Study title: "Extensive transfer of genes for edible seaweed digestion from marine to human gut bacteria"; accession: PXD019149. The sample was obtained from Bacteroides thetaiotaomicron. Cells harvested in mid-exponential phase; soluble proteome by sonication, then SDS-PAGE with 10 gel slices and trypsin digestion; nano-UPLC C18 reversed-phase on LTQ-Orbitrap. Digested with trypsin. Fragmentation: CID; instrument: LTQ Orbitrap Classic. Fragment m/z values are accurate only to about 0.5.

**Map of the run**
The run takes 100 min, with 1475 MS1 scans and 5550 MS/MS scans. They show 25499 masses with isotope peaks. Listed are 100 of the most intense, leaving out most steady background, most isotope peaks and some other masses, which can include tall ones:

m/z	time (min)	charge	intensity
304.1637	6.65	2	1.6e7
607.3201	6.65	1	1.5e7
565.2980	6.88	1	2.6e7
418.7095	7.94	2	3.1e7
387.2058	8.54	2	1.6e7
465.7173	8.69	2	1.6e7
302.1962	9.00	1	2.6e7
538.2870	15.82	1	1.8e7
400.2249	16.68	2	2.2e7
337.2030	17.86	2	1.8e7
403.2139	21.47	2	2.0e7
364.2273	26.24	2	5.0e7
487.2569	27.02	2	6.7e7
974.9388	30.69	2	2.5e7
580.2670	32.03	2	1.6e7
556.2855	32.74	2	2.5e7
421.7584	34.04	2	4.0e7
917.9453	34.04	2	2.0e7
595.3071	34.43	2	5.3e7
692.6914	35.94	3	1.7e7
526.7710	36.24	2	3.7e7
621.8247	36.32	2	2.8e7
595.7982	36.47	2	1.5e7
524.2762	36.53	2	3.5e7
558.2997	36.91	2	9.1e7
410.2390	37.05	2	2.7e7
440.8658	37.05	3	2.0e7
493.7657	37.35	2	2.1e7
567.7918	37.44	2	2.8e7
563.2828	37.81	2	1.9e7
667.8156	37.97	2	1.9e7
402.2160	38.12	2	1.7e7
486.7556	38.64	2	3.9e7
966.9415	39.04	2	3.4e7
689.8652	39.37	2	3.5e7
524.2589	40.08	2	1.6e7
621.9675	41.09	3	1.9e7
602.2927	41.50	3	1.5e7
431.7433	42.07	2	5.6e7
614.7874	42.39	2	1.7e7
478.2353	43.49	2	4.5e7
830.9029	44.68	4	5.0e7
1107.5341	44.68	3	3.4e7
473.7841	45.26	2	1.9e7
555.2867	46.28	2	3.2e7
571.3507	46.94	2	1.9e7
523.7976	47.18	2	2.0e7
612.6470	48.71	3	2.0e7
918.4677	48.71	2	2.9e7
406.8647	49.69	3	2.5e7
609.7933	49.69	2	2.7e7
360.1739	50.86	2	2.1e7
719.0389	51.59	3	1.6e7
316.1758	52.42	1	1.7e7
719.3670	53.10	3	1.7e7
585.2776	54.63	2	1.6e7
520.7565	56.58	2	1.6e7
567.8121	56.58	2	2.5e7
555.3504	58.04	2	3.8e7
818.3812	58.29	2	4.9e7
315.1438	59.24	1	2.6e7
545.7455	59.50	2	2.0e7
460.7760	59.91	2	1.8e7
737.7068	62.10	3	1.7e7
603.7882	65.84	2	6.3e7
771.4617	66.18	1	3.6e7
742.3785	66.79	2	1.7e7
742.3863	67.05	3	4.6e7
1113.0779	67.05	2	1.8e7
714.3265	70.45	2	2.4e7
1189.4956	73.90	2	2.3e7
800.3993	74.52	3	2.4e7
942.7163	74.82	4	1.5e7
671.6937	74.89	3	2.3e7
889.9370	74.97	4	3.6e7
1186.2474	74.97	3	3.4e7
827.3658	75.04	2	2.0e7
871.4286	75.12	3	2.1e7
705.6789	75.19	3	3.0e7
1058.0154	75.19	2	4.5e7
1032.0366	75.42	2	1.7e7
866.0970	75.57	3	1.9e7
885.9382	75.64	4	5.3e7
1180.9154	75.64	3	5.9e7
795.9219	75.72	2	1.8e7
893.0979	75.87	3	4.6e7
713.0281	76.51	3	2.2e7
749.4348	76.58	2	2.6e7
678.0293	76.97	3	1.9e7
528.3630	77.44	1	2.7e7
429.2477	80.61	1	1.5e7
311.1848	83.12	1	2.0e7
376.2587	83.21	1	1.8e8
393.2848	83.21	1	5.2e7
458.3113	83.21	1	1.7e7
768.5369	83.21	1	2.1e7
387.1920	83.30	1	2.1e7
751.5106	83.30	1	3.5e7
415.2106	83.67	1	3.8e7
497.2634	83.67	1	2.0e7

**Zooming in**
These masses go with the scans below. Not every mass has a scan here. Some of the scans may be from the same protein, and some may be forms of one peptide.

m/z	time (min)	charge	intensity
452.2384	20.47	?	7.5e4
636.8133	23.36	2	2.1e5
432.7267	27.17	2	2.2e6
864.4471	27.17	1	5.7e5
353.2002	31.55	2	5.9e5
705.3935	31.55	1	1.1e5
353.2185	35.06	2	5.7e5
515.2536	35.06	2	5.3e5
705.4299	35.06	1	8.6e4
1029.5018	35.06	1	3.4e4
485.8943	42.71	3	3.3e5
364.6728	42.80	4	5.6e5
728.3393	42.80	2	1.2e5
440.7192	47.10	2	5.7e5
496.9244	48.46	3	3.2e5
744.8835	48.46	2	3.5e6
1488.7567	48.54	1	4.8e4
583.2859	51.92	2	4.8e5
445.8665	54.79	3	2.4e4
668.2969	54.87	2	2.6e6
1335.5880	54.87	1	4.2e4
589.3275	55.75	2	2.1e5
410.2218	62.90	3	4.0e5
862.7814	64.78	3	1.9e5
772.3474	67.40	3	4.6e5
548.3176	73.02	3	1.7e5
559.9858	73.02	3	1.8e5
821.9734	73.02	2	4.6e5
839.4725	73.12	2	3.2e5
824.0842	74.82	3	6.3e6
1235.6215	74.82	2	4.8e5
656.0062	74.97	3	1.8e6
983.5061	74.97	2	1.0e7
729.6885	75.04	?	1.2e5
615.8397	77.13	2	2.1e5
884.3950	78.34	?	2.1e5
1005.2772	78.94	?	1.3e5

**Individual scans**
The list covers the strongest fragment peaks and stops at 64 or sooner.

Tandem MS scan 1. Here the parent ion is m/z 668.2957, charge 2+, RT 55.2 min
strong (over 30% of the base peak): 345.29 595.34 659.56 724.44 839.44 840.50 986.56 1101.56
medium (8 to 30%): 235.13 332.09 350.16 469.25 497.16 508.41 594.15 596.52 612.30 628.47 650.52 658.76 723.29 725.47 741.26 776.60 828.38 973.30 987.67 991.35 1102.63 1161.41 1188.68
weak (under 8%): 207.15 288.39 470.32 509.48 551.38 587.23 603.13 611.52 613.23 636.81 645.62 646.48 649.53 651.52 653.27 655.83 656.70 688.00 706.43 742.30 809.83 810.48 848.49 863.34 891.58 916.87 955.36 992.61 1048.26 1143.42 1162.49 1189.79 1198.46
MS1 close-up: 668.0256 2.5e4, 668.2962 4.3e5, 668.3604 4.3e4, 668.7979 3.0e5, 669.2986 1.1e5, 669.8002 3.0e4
Marked peaks: y2 +LR = 288.39; y3 +G = 345.29; y4 +Y = 508.41; y5 +S = 595.34; y6 +E = 724.44; y7 +D = 839.44; y8 +F = 986.56; y9 +D = 1101.56; y9++ = 551.38; y10 +S = 1188.68; b2 +FS = 235.13; b3 +D = 350.16; b4 +F = 497.16; b5 +D = 612.30; b6 +E = 741.26; b7 +S = 828.38; b8 +Y = 991.35; b10 +GL = 1161.41; y6-H2O = 706.43; b3-H2O = 332.09; b6-H2O = 723.29; b7-H2O = 810.48; a2 = 207.15; a4 = 469.25; precursor-H2O++ = 659.56; y4 13C = 509.48; y5 13C = 596.52; b5 13C = 613.23; y6 13C = 725.47; b6 13C = 742.30; y7 13C = 840.50; y8 13C = 987.67; y9 13C = 1102.63; b10 13C = 1162.49; y10 13C = 1189.79
Proposed peptide: FSDFDESYGLR
Confidence: 99%
Other contenders: -

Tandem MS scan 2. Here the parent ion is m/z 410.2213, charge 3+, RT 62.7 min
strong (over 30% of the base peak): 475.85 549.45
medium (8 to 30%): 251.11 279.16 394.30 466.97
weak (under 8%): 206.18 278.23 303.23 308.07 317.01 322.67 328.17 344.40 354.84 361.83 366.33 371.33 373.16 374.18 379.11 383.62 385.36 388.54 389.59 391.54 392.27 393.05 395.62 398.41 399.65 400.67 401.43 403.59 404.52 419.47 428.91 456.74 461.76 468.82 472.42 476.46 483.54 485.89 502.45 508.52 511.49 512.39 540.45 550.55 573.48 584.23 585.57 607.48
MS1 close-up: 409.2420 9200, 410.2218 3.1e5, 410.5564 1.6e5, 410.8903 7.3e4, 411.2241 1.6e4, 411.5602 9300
Marked peaks: y3 +PLR = 385.36; y4 +S = 472.42; y5 +L = 585.57; y7++ +DH = 419.47; y8++ +I = 475.85; y9++ +F = 549.45; b2 +MF = 279.16; b3 +I = 392.27; y8-H2O++ = 466.97; a2 = 251.11
Proposed peptide: MFIDHLSPLR
Confidence: 99%
Other contenders: -

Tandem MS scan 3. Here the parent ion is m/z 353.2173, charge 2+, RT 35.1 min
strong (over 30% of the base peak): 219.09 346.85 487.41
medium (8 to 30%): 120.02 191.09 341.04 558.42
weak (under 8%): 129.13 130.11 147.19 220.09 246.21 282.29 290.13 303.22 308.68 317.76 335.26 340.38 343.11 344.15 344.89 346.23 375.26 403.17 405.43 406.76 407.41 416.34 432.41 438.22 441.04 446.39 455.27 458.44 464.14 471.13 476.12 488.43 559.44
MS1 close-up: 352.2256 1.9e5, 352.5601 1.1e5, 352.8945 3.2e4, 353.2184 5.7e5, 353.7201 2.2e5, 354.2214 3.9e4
Marked peaks: y1 +K = 147.19; y2 +V = 246.21; y3 +G = 303.22; y4 +L = 416.34; y5 +A = 487.41; y6 +A = 558.42; b2 +FA = 219.09; b3 +A = 290.13; b4 +L = 403.17; y1-H2O = 129.13; a2 = 191.09; y5 13C = 488.43
Proposed peptide: FAALGVK
Confidence: 99%
Other contenders: -

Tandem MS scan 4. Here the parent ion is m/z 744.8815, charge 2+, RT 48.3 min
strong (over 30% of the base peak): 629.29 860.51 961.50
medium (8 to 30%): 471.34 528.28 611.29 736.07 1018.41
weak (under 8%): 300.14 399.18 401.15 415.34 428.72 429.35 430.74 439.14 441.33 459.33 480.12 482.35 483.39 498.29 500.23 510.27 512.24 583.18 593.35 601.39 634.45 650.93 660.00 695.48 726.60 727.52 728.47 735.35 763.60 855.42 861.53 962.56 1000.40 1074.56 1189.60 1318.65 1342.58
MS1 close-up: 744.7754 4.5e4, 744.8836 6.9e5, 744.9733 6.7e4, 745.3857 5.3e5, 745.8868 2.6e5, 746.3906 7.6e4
Marked peaks: y4 = 471.34; y5 +Y = 634.45; y7 +PE = 860.51; y8 +T = 961.50; y9 +I = 1074.56; y10 +D = 1189.60; y11++ +E = 660.00; b3 +VAE = 300.14; b4 +D = 415.34; b5 +I = 528.28; b6 +T = 629.29; b8 +PE = 855.42; b9 +Y = 1018.41; b12 +PNL = 1342.58; b5-H2O = 510.27; b6-H2O = 611.29; b9-H2O = 1000.40; a5 = 500.23; precursor-H2O++ = 736.07; y7 13C = 861.53; y8 13C = 962.56
Proposed peptide: VAEDITPEYPNLK
Confidence: 99%
Other contenders: -

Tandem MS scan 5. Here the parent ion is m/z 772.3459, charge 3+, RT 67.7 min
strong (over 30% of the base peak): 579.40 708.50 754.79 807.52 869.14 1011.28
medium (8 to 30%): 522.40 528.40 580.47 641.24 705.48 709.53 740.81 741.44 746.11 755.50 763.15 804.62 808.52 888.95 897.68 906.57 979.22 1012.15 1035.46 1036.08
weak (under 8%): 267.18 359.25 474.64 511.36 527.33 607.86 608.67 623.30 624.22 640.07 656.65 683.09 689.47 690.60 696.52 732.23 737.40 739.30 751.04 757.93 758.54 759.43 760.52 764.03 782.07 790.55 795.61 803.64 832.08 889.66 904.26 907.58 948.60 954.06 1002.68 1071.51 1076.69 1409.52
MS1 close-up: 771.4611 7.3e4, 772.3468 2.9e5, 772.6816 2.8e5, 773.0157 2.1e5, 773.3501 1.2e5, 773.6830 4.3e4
Marked peaks: y3 +LAR = 359.25; y4 +Y = 522.40; y5 +G = 579.40; y6 +E = 708.50; y7 +V = 807.52; y8 +V = 906.57; y13++ = 758.54; y14++ +F = 832.08; y17++ +DEN = 1011.28; y18++ +M = 1076.69; b10++ = 641.24; b11 +E = 1409.52; b11++ = 705.48; b12++ +V = 754.79; b13++ +V = 804.62; b14++ +E = 869.14; b15++ +G = 897.68; b16++ +Y = 979.22; b17++ +L = 1035.46; y7-NH3 = 790.55; b12-H2O++ = 746.11; a2 = 267.18; y5 13C = 580.47; y6 13C = 709.53; y7 13C = 808.52; y8 13C = 907.58
Proposed peptide: YMDENFVEHDEVVEGYLAR
Confidence: 99%
Other contenders: -

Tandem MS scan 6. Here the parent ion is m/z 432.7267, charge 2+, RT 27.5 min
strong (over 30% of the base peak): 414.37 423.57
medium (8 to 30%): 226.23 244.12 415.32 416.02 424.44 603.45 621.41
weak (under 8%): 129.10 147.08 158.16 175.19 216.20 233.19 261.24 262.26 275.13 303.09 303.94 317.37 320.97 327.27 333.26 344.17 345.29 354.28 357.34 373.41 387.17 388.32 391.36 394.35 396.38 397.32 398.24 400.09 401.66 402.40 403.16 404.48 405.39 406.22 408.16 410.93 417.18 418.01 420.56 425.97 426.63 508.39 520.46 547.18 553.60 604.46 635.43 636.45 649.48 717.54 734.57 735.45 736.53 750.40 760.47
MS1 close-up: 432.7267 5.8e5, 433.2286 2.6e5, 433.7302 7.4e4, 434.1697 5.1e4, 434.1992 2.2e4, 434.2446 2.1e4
Marked peaks: y1 +K = 147.08; y3 +LP = 357.34; y4 +Y = 520.46; b3 +NET = 345.29; y1-H2O = 129.10; a2 = 216.20; y2-H2O or b2-H2O = 226.23; b2 or y2 = 244.12; b5-H2O or y5-H2O = 603.45; y5 or b5 = 621.41; precursor-H2O++ = 423.57
Proposed peptide: NETYLPK
Confidence: 98%
Other contenders: -

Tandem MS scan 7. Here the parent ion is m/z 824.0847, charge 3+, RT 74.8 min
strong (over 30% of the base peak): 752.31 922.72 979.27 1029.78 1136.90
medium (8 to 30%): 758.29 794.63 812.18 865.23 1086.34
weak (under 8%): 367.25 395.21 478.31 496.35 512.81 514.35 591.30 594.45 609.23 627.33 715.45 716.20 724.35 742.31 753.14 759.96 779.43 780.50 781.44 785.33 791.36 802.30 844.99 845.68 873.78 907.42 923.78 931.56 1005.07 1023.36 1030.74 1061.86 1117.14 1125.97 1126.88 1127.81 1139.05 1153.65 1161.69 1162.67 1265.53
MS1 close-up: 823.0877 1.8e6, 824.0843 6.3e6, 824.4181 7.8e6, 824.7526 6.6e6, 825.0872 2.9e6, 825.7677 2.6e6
Marked peaks: y9++ = 594.45; y14++ = 865.23; y15++ +D = 922.72; y16++ +L = 979.27; y17++ +T = 1029.78; y18++ +I = 1086.34; y19++ +T = 1136.90; y19+++ = 758.29; b6 = 627.33; y6-H2O = 780.50; y19-H2O+++ = 752.31; b4-H2O = 395.21; b5-H2O = 496.35; y6-H2O 13C = 781.44
Proposed peptide: VVTITLDPLSEDYPEFKDFNK
Confidence: 99%
Other contenders: -

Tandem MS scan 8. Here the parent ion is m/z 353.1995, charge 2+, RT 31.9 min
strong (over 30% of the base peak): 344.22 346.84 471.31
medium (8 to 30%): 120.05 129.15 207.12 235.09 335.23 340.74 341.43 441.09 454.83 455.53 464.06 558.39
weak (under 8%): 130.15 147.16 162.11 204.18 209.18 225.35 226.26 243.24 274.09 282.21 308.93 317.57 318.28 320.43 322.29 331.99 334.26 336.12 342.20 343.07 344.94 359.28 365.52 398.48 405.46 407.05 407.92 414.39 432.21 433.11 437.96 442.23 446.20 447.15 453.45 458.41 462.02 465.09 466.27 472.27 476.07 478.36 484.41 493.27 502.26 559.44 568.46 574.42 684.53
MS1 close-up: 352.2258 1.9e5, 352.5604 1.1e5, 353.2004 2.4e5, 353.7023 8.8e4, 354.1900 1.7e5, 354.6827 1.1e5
Marked peaks: y1 +K = 147.16; y2 +G = 204.18; y4 +PL = 414.39; y5 +G = 471.31; y6 +S = 558.39; b2 +FS = 235.09; y1-H2O = 129.15; a2 = 207.12; precursor-H2O++ = 344.22; y5 13C = 472.27
Proposed peptide: FSGPLGK
Confidence: 99%
Other contenders: -

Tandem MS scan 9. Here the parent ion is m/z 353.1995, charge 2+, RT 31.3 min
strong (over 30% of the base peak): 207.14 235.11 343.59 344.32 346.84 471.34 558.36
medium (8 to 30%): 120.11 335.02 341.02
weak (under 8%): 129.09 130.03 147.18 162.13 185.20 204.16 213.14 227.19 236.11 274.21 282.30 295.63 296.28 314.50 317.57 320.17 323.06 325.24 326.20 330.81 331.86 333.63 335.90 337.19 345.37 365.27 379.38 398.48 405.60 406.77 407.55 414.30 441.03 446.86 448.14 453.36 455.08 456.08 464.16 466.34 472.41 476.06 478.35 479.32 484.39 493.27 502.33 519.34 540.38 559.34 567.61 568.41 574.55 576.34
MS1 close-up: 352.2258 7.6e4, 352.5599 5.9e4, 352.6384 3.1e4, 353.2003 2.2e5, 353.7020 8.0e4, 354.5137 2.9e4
The same precursor as scan 8. The peaks in common include that scan's b2, y1, y2, y4, y5 and y6.
Marked peaks: y1 +K = 147.18; y2 +G = 204.16; y4 +PL = 414.30; y5 +G = 471.34; y6 +S = 558.36; b2 +FS = 235.11; b5 +GPL = 502.33; b6 +G = 559.34; y1-H2O = 129.09; y5-H2O = 453.36; a2 = 207.14; precursor-H2O++ = 344.32; y5 13C = 472.41
Proposed peptide: FSGPLGK
Confidence: 99%
Other contenders: -

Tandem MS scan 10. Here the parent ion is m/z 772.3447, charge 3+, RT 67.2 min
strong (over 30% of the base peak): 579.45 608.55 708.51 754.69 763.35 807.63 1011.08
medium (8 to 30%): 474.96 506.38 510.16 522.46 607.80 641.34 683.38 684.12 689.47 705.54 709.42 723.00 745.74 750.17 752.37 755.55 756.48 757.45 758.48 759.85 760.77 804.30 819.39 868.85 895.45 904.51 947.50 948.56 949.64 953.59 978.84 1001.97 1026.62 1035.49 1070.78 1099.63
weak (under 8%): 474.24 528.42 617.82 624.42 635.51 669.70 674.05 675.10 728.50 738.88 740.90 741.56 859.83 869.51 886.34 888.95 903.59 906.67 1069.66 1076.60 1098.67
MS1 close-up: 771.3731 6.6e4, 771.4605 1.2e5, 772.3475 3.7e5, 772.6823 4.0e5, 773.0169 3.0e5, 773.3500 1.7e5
Same precursor as scan 5 and at about the same time. Shared peaks include scan 5's y4, y5, y6, y7, y8, y13++, y17++ and y18++.
Marked peaks: y4 = 522.46; y5 +G = 579.45; y6 +E = 708.51; y7 +V = 807.63; y8 +V = 906.67; y13++ = 758.48; y16++ +ENF = 953.59; y17++ +D = 1011.08; y18++ +M = 1076.60; b11++ = 705.54; b12++ +V = 754.69; b13++ +V = 804.30; b14++ +E = 868.85; b17++ or y9 = 1035.49; y6 13C = 709.42
Proposed peptide: YMDENFVEHDEVVEGYLAR
Confidence: 99%
Other contenders: -

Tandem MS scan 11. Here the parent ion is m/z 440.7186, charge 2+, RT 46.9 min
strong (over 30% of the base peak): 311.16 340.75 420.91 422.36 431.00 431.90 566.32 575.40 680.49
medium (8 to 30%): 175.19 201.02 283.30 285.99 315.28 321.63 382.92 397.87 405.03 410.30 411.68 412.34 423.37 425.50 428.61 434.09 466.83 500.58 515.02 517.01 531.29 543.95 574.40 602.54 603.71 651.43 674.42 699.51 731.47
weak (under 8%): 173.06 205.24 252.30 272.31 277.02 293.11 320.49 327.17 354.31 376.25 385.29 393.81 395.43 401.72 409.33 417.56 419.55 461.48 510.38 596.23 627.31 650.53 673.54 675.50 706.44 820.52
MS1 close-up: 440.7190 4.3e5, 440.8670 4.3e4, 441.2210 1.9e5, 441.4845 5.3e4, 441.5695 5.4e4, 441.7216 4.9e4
Marked peaks: y1 +R = 175.19; y4 +PFF = 566.32; y5 +N = 680.49; y5++ = 340.75; b2 +AE = 201.02; b3 +N = 315.28; b4 +P = 412.34; b6 +FF = 706.44; a2 = 173.06
Proposed peptide: AENPFFR
Confidence: 90%
Other contenders: -

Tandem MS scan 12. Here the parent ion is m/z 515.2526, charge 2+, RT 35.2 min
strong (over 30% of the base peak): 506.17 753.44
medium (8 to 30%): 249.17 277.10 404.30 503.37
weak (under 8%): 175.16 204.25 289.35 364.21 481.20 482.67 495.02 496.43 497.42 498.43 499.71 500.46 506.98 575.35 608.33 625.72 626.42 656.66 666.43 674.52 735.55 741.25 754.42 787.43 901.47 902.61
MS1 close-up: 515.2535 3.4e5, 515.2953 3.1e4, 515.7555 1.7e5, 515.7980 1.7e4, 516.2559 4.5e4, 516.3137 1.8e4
Marked peaks: y1 +R = 175.16; y3 +GG = 289.35; y4 +D = 404.30; y5 +V = 503.37; y6 +Y = 666.43; y7 +S = 753.44; b2 +YI = 277.10; b3 +S = 364.21; b5 +YV = 626.42; a2 = 249.17; precursor-H2O++ = 506.17; y7 13C = 754.42
Proposed peptide: YISYVDGGR
Confidence: 99%
Other contenders: -

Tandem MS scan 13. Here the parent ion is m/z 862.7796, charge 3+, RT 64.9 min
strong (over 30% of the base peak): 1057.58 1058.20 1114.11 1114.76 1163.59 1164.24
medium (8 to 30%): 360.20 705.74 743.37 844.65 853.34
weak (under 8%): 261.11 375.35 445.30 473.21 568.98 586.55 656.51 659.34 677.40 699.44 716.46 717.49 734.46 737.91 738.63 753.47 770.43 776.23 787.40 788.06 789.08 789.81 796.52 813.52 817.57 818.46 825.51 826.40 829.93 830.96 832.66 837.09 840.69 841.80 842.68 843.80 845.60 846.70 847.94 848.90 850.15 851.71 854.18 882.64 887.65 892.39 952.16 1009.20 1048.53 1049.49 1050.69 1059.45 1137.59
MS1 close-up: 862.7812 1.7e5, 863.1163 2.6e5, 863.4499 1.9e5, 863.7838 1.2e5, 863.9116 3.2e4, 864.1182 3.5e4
Marked peaks: y8 = 892.39; y14++ = 737.91; y15++ +V = 787.40; y16++ +V = 837.09; y20++ = 1057.58; y20+++ = 705.74; y21++ +L = 1114.11; y21+++ = 743.37; y22++ +V = 1163.59; b2 +LF = 261.11; b3 +V = 360.20; b4 +L = 473.21; b7 +PNE = 813.52; b16++ = 847.94
Proposed peptide: LFVLPNETVVYPGHGAPTTIGM(+15.99)EK
Confidence: 90%
Other contenders: -

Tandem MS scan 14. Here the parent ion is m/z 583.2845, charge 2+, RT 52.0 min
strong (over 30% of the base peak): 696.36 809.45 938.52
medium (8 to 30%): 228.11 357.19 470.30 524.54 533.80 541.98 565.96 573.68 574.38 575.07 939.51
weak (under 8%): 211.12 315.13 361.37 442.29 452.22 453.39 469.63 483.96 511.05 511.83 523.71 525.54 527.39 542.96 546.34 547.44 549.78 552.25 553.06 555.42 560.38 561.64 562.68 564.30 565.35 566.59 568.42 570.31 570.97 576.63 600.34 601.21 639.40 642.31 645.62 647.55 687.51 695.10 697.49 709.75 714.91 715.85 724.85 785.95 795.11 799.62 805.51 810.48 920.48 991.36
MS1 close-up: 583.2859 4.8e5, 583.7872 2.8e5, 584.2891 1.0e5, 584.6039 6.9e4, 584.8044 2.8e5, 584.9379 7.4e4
Marked peaks: y2 +WR = 361.37; y4 +DY = 639.40; y5 +G = 696.36; y6 +I = 809.45; y7 +E = 938.52; y8++ +Q = 533.80; b2 +VQ = 228.11; b3 +E = 357.19; b4 +I = 470.30; b5 +G = 527.39; b6 +D = 642.31; b7 +Y = 805.51; b8 +W = 991.36; y7-H2O = 920.48; b2-NH3 = 211.12; a4 = 442.29; precursor-H2O++ = 574.38; y5 13C = 697.49; y6 13C = 810.48; y7 13C = 939.51
Proposed peptide: VQEIGDYWR
Confidence: 99%
Other contenders: -

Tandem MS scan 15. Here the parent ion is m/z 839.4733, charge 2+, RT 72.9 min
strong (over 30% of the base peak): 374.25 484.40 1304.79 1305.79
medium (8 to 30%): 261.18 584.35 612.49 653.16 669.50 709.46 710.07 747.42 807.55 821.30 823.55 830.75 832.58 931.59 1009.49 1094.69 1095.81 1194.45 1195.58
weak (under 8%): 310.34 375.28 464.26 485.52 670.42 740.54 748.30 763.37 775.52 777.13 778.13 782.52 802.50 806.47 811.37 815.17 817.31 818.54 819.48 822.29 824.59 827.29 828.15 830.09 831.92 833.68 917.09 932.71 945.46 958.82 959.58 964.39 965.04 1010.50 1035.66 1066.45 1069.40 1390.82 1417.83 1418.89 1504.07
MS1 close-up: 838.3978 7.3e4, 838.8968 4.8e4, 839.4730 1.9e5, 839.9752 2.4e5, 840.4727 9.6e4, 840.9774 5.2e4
Marked peaks: y4 = 484.40; y5 +Q = 612.49; y6 +G = 669.50; y7 +Y = 832.58; y8 +V = 931.59; y9 +Y = 1094.69; y11 +PI = 1304.79; y11++ = 653.16; y12 +L = 1417.83; y12++ = 709.46; b2 +M(+15.99)I = 261.18; b3 +L = 374.25; b5 +PI = 584.35; b6 +Y = 747.42; b8 +VY = 1009.49; b12 = 1390.82; a7 = 818.54; precursor-H2O++ = 830.75; b3 13C = 375.28; y4 13C = 485.52; y6 13C = 670.42; b6 13C = 748.30; y7 13C = 833.68; y8 13C = 932.71; b8 13C = 1010.50; y9 13C = 1095.81; y11 13C = 1305.79; y12 13C = 1418.89
Proposed peptide: M(+15.99)ILPIYVYGQPVLR
Confidence: 99%
Other contenders: -

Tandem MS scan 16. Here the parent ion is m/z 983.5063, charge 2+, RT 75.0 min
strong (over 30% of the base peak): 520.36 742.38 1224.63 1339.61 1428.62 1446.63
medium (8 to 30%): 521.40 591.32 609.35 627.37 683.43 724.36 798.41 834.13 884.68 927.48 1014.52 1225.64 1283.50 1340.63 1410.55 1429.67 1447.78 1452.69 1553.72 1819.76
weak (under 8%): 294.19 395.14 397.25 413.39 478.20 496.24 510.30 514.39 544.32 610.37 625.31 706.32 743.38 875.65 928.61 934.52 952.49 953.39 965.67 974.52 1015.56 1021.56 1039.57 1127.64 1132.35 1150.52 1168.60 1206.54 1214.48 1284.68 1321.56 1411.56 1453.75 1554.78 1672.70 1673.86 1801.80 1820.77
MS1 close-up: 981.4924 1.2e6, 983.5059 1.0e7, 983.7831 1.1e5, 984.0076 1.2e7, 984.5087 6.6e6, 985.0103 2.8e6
Relative to scan 7, the neutral mass is about 504.23 Da lighter. The peaks in common include that scan's b6. Shifted by that mass, divided by the ion's charge: scan 7's y18++ to 834.13 (y14++ here), y19++ to 884.68 (y15++ here).
Marked peaks: y2 +FK = 294.19; y4 +PE = 520.36; y5 +Y = 683.43; y6 +D = 798.41; y7 +E = 927.48; y8 +S = 1014.52; y9 +L = 1127.64; y10 +P = 1224.63; y11 +D = 1339.61; y12 +L = 1452.69; y13 +T = 1553.72; y14++ +I = 834.13; y15++ +T = 884.68; b4 = 413.39; b5 +T = 514.39; b6 +L = 627.37; b7 +D = 742.38; b9 +PL = 952.49; b10 +S = 1039.57; b11 +E = 1168.60; b12 +D = 1283.50; b13 +Y = 1446.63; b15 +PE = 1672.70; b16 +F = 1819.76; y10-H2O = 1206.54; y11-H2O = 1321.56; b4-H2O = 395.14; b5-H2O = 496.24; b6-H2O = 609.35; b7-H2O = 724.36; b9-H2O = 934.52; b10-H2O = 1021.56; b11-H2O = 1150.52; b13-H2O = 1428.62; b16-H2O = 1801.80; precursor-H2O++ = 974.52; y4 13C = 521.40; b6-H2O 13C = 610.37; b7 13C = 743.38; y7 13C = 928.61; b9 13C = 953.39; y8 13C = 1015.56; y10 13C = 1225.64; b12 13C = 1284.68; y11 13C = 1340.63; b13-H2O 13C = 1429.67; b13 13C = 1447.78; y12 13C = 1453.75; y13 13C = 1554.78; b15 13C = 1673.86; b16 13C = 1820.77
Proposed peptide: VVTITLDPLSEDYPEFK
Confidence: 99%
Other contenders: -

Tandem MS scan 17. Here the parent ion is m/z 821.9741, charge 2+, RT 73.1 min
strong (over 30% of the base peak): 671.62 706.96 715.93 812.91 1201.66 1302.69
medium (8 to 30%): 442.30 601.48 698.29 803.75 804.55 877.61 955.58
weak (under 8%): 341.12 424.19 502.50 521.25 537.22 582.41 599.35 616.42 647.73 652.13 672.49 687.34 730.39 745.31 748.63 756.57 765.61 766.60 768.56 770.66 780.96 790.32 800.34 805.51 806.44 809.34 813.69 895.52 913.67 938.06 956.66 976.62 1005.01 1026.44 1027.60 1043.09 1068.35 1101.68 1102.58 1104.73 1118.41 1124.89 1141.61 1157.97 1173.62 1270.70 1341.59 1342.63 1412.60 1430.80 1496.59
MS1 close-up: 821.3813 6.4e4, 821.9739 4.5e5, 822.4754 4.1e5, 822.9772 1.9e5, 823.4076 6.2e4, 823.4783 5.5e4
Marked peaks: y4 = 502.50; y5 +V = 601.48; y6 +E = 730.39; y7 +F = 877.61; y8 +V = 976.62; y9 +Q = 1104.73; y10 +P = 1201.66; y11 +T = 1302.69; y12 +Q = 1430.80; y12++ = 715.93; y13++ +V = 765.61; b3 +LVQ = 341.12; b4 +T = 442.30; b7 +PQV = 766.60; b8 +F = 913.67; b10 +EV = 1141.61; b11 +E = 1270.70; y12-H2O++ = 706.96; b4-H2O = 424.19; b5-H2O = 521.25; b8-H2O = 895.52; precursor-H2O++ = 812.91
Proposed peptide: LVQTPQVFEVELLK
Confidence: 99%
Other contenders: -

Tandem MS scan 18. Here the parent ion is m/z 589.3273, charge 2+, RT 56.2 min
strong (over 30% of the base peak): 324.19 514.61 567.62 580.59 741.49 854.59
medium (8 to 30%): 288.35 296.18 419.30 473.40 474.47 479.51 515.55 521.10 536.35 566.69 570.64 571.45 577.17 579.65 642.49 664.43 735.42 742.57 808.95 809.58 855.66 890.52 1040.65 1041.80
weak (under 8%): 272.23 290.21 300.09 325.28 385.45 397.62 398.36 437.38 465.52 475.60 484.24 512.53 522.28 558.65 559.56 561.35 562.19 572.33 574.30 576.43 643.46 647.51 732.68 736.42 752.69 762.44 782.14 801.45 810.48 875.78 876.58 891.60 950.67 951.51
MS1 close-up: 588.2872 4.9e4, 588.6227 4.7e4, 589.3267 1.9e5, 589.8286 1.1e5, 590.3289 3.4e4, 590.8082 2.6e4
Marked peaks: y2 +LR = 288.35; y4 +PE = 514.61; y5 +Q = 642.49; y6 +V = 741.49; y7 +L = 854.59; y8 +W = 1040.65; y8++ = 521.10; b2 +HW = 324.19; b3 +L = 437.38; b4 +V = 536.35; b5 +Q = 664.43; b7 +PE = 890.52; b3-H2O = 419.30; a2 = 296.18; precursor-H2O++ = 580.59; y4 13C = 515.55; y5 13C = 643.46; y6 13C = 742.57; y7 13C = 855.66; b7 13C = 891.60; y8 13C = 1041.80
Proposed peptide: HWLVQPELR
Confidence: 99%
Other contenders: -

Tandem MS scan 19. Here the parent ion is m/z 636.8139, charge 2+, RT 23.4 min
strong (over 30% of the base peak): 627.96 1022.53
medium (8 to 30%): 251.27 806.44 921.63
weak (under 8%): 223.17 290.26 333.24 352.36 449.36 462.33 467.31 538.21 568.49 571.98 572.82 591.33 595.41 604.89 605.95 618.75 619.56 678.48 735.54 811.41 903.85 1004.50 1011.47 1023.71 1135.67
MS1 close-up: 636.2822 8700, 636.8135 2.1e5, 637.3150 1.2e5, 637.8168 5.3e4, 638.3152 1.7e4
Marked peaks: y4 = 462.33; y5 +E = 591.33; y6 +S = 678.48; y7 +G = 735.54; y8 +A = 806.44; y9 +D = 921.63; y10 +T = 1022.53; y11 +L = 1135.67; b2 +HL = 251.27; b3 +T = 352.36; b4 +D = 467.31; b6 +AG = 595.41; b8 +SE = 811.41; y10-H2O = 1004.50; b4-H2O = 449.36; a2 = 223.17; precursor-H2O++ = 627.96; y10 13C = 1023.71
Proposed peptide: HLTDAGSETVSR
Confidence: 99%
Other contenders: -

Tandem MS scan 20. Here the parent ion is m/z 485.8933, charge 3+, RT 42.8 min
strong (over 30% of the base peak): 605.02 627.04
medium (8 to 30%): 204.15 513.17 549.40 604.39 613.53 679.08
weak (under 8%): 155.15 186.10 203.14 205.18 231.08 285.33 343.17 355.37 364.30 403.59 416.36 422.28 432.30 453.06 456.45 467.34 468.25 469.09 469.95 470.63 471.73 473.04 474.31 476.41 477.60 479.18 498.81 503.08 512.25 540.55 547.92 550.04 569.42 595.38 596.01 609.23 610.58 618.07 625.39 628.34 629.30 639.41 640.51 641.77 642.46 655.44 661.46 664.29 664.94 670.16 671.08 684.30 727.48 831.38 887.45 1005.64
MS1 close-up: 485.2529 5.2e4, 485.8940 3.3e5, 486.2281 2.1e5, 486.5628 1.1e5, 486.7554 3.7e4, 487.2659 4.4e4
Marked peaks: y2 +GK = 204.15; y5++ +HLD = 285.33; y7++ +FD = 416.36; y9++ +HE = 549.40; y10++ +Q = 613.53; y11++ +M = 679.08; b2 +VM = 231.08; b7 = 887.45; b8++ +H = 513.17; b10++ +LD = 627.04; b11++ +G = 655.44; y10-H2O++ = 604.39; b4-NH3 = 479.18; a2 = 203.14
Proposed peptide: VMQHEFDHLDGK
Confidence: 99%
Other contenders: -

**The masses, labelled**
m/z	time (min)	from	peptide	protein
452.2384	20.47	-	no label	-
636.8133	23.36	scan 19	HLTDAGSETVSR	ispD
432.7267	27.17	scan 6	NETYLPK	DUF3575 domain-containing protein (A0A6I0S520)
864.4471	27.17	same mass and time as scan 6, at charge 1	NETYLPK	DUF3575 domain-containing protein (A0A6I0S520)
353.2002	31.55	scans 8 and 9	FSGPLGK	Recombinase family protein (A0AAP3SI02)
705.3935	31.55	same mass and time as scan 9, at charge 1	FSGPLGK	Recombinase family protein (A0AAP3SI02)
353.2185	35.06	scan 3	FAALGVK	HAD-IIIA family hydrolase (A0AA46UBS7)
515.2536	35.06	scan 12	YISYVDGGR	HAD-IIIA family hydrolase (A0AA46UBS7)
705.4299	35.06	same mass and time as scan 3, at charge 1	FAALGVK	HAD-IIIA family hydrolase (A0AA46UBS7)
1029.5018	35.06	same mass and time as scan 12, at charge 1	YISYVDGGR	HAD-IIIA family hydrolase (A0AA46UBS7)
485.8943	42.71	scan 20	VMQHEFDHLDGK	def
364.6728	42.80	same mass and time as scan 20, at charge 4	VMQHEFDHLDGK	def
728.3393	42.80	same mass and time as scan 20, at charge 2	VMQHEFDHLDGK	def
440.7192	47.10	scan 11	AENPFFR	MBL fold hydrolase (A0A0P0FEZ6)
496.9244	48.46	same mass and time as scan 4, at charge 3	VAEDITPEYPNLK	def
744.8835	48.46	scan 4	VAEDITPEYPNLK	def
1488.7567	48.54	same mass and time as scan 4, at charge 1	VAEDITPEYPNLK	def
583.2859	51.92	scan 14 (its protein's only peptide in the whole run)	VQEIGDYWR	SIMPL domain-containing protein (A0A679HPS7) (rests on one peptide)
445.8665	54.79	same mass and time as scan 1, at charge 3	FSDFDESYGLR	tpx
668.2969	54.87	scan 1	FSDFDESYGLR	tpx
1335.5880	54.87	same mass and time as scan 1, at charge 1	FSDFDESYGLR	tpx
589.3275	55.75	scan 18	HWLVQPELR	DUF3575 domain-containing protein (A0A6I0S520)
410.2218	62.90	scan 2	MFIDHLSPLR	def
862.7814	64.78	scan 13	LFVLPNETVVYPGHGAPTTIGM(+15.99)EK	MBL fold hydrolase (A0A0P0FEZ6)
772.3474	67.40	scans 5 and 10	YMDENFVEHDEVVEGYLAR	def
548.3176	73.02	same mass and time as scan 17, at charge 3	LVQTPQVFEVELLK	ispD
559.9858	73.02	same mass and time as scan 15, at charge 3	M(+15.99)ILPIYVYGQPVLR	def
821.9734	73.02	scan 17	LVQTPQVFEVELLK	ispD
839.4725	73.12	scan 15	M(+15.99)ILPIYVYGQPVLR	def
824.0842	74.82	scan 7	VVTITLDPLSEDYPEFKDFNK	def
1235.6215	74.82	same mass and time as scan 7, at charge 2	VVTITLDPLSEDYPEFKDFNK	def
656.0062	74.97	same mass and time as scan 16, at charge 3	VVTITLDPLSEDYPEFK	def
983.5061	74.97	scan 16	VVTITLDPLSEDYPEFK	def
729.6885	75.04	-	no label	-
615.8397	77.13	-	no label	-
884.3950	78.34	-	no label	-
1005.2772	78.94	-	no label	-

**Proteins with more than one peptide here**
- Scans 2, 4, 5, 7, 10, 15, 16 and 20: 7 peptides of Peptide deformylase (def, Q8AAP4). These scans cover residues 1-14, 16-28, 57-77 and 118-158 of its 184 residues.
- Scans 3 and 12: 2 peptides of HAD-IIIA family hydrolase (KQP59_01690, A0AA46UBS7). These scans cover residues 72-78 and 140-148 of its 173 residues.
- Scans 6 and 18: 2 peptides of DUF3575 domain-containing protein (GAN59_17055, A0A6I0S520). These scans cover residues 27-33 and 81-89 of its 195 residues.
- Scans 11 and 13: 2 peptides of MBL fold hydrolase (BatF92_19220, A0A0P0FEZ6). These scans cover residues 182-212 of its 212 residues.
- Scans 17 and 19: 2 peptides of 2-C-methyl-D-erythritol 4-phosphate cytidylyltransferase (ispD, Q8A0U8). These scans cover residues 140-151 and 156-169 of its 219 residues.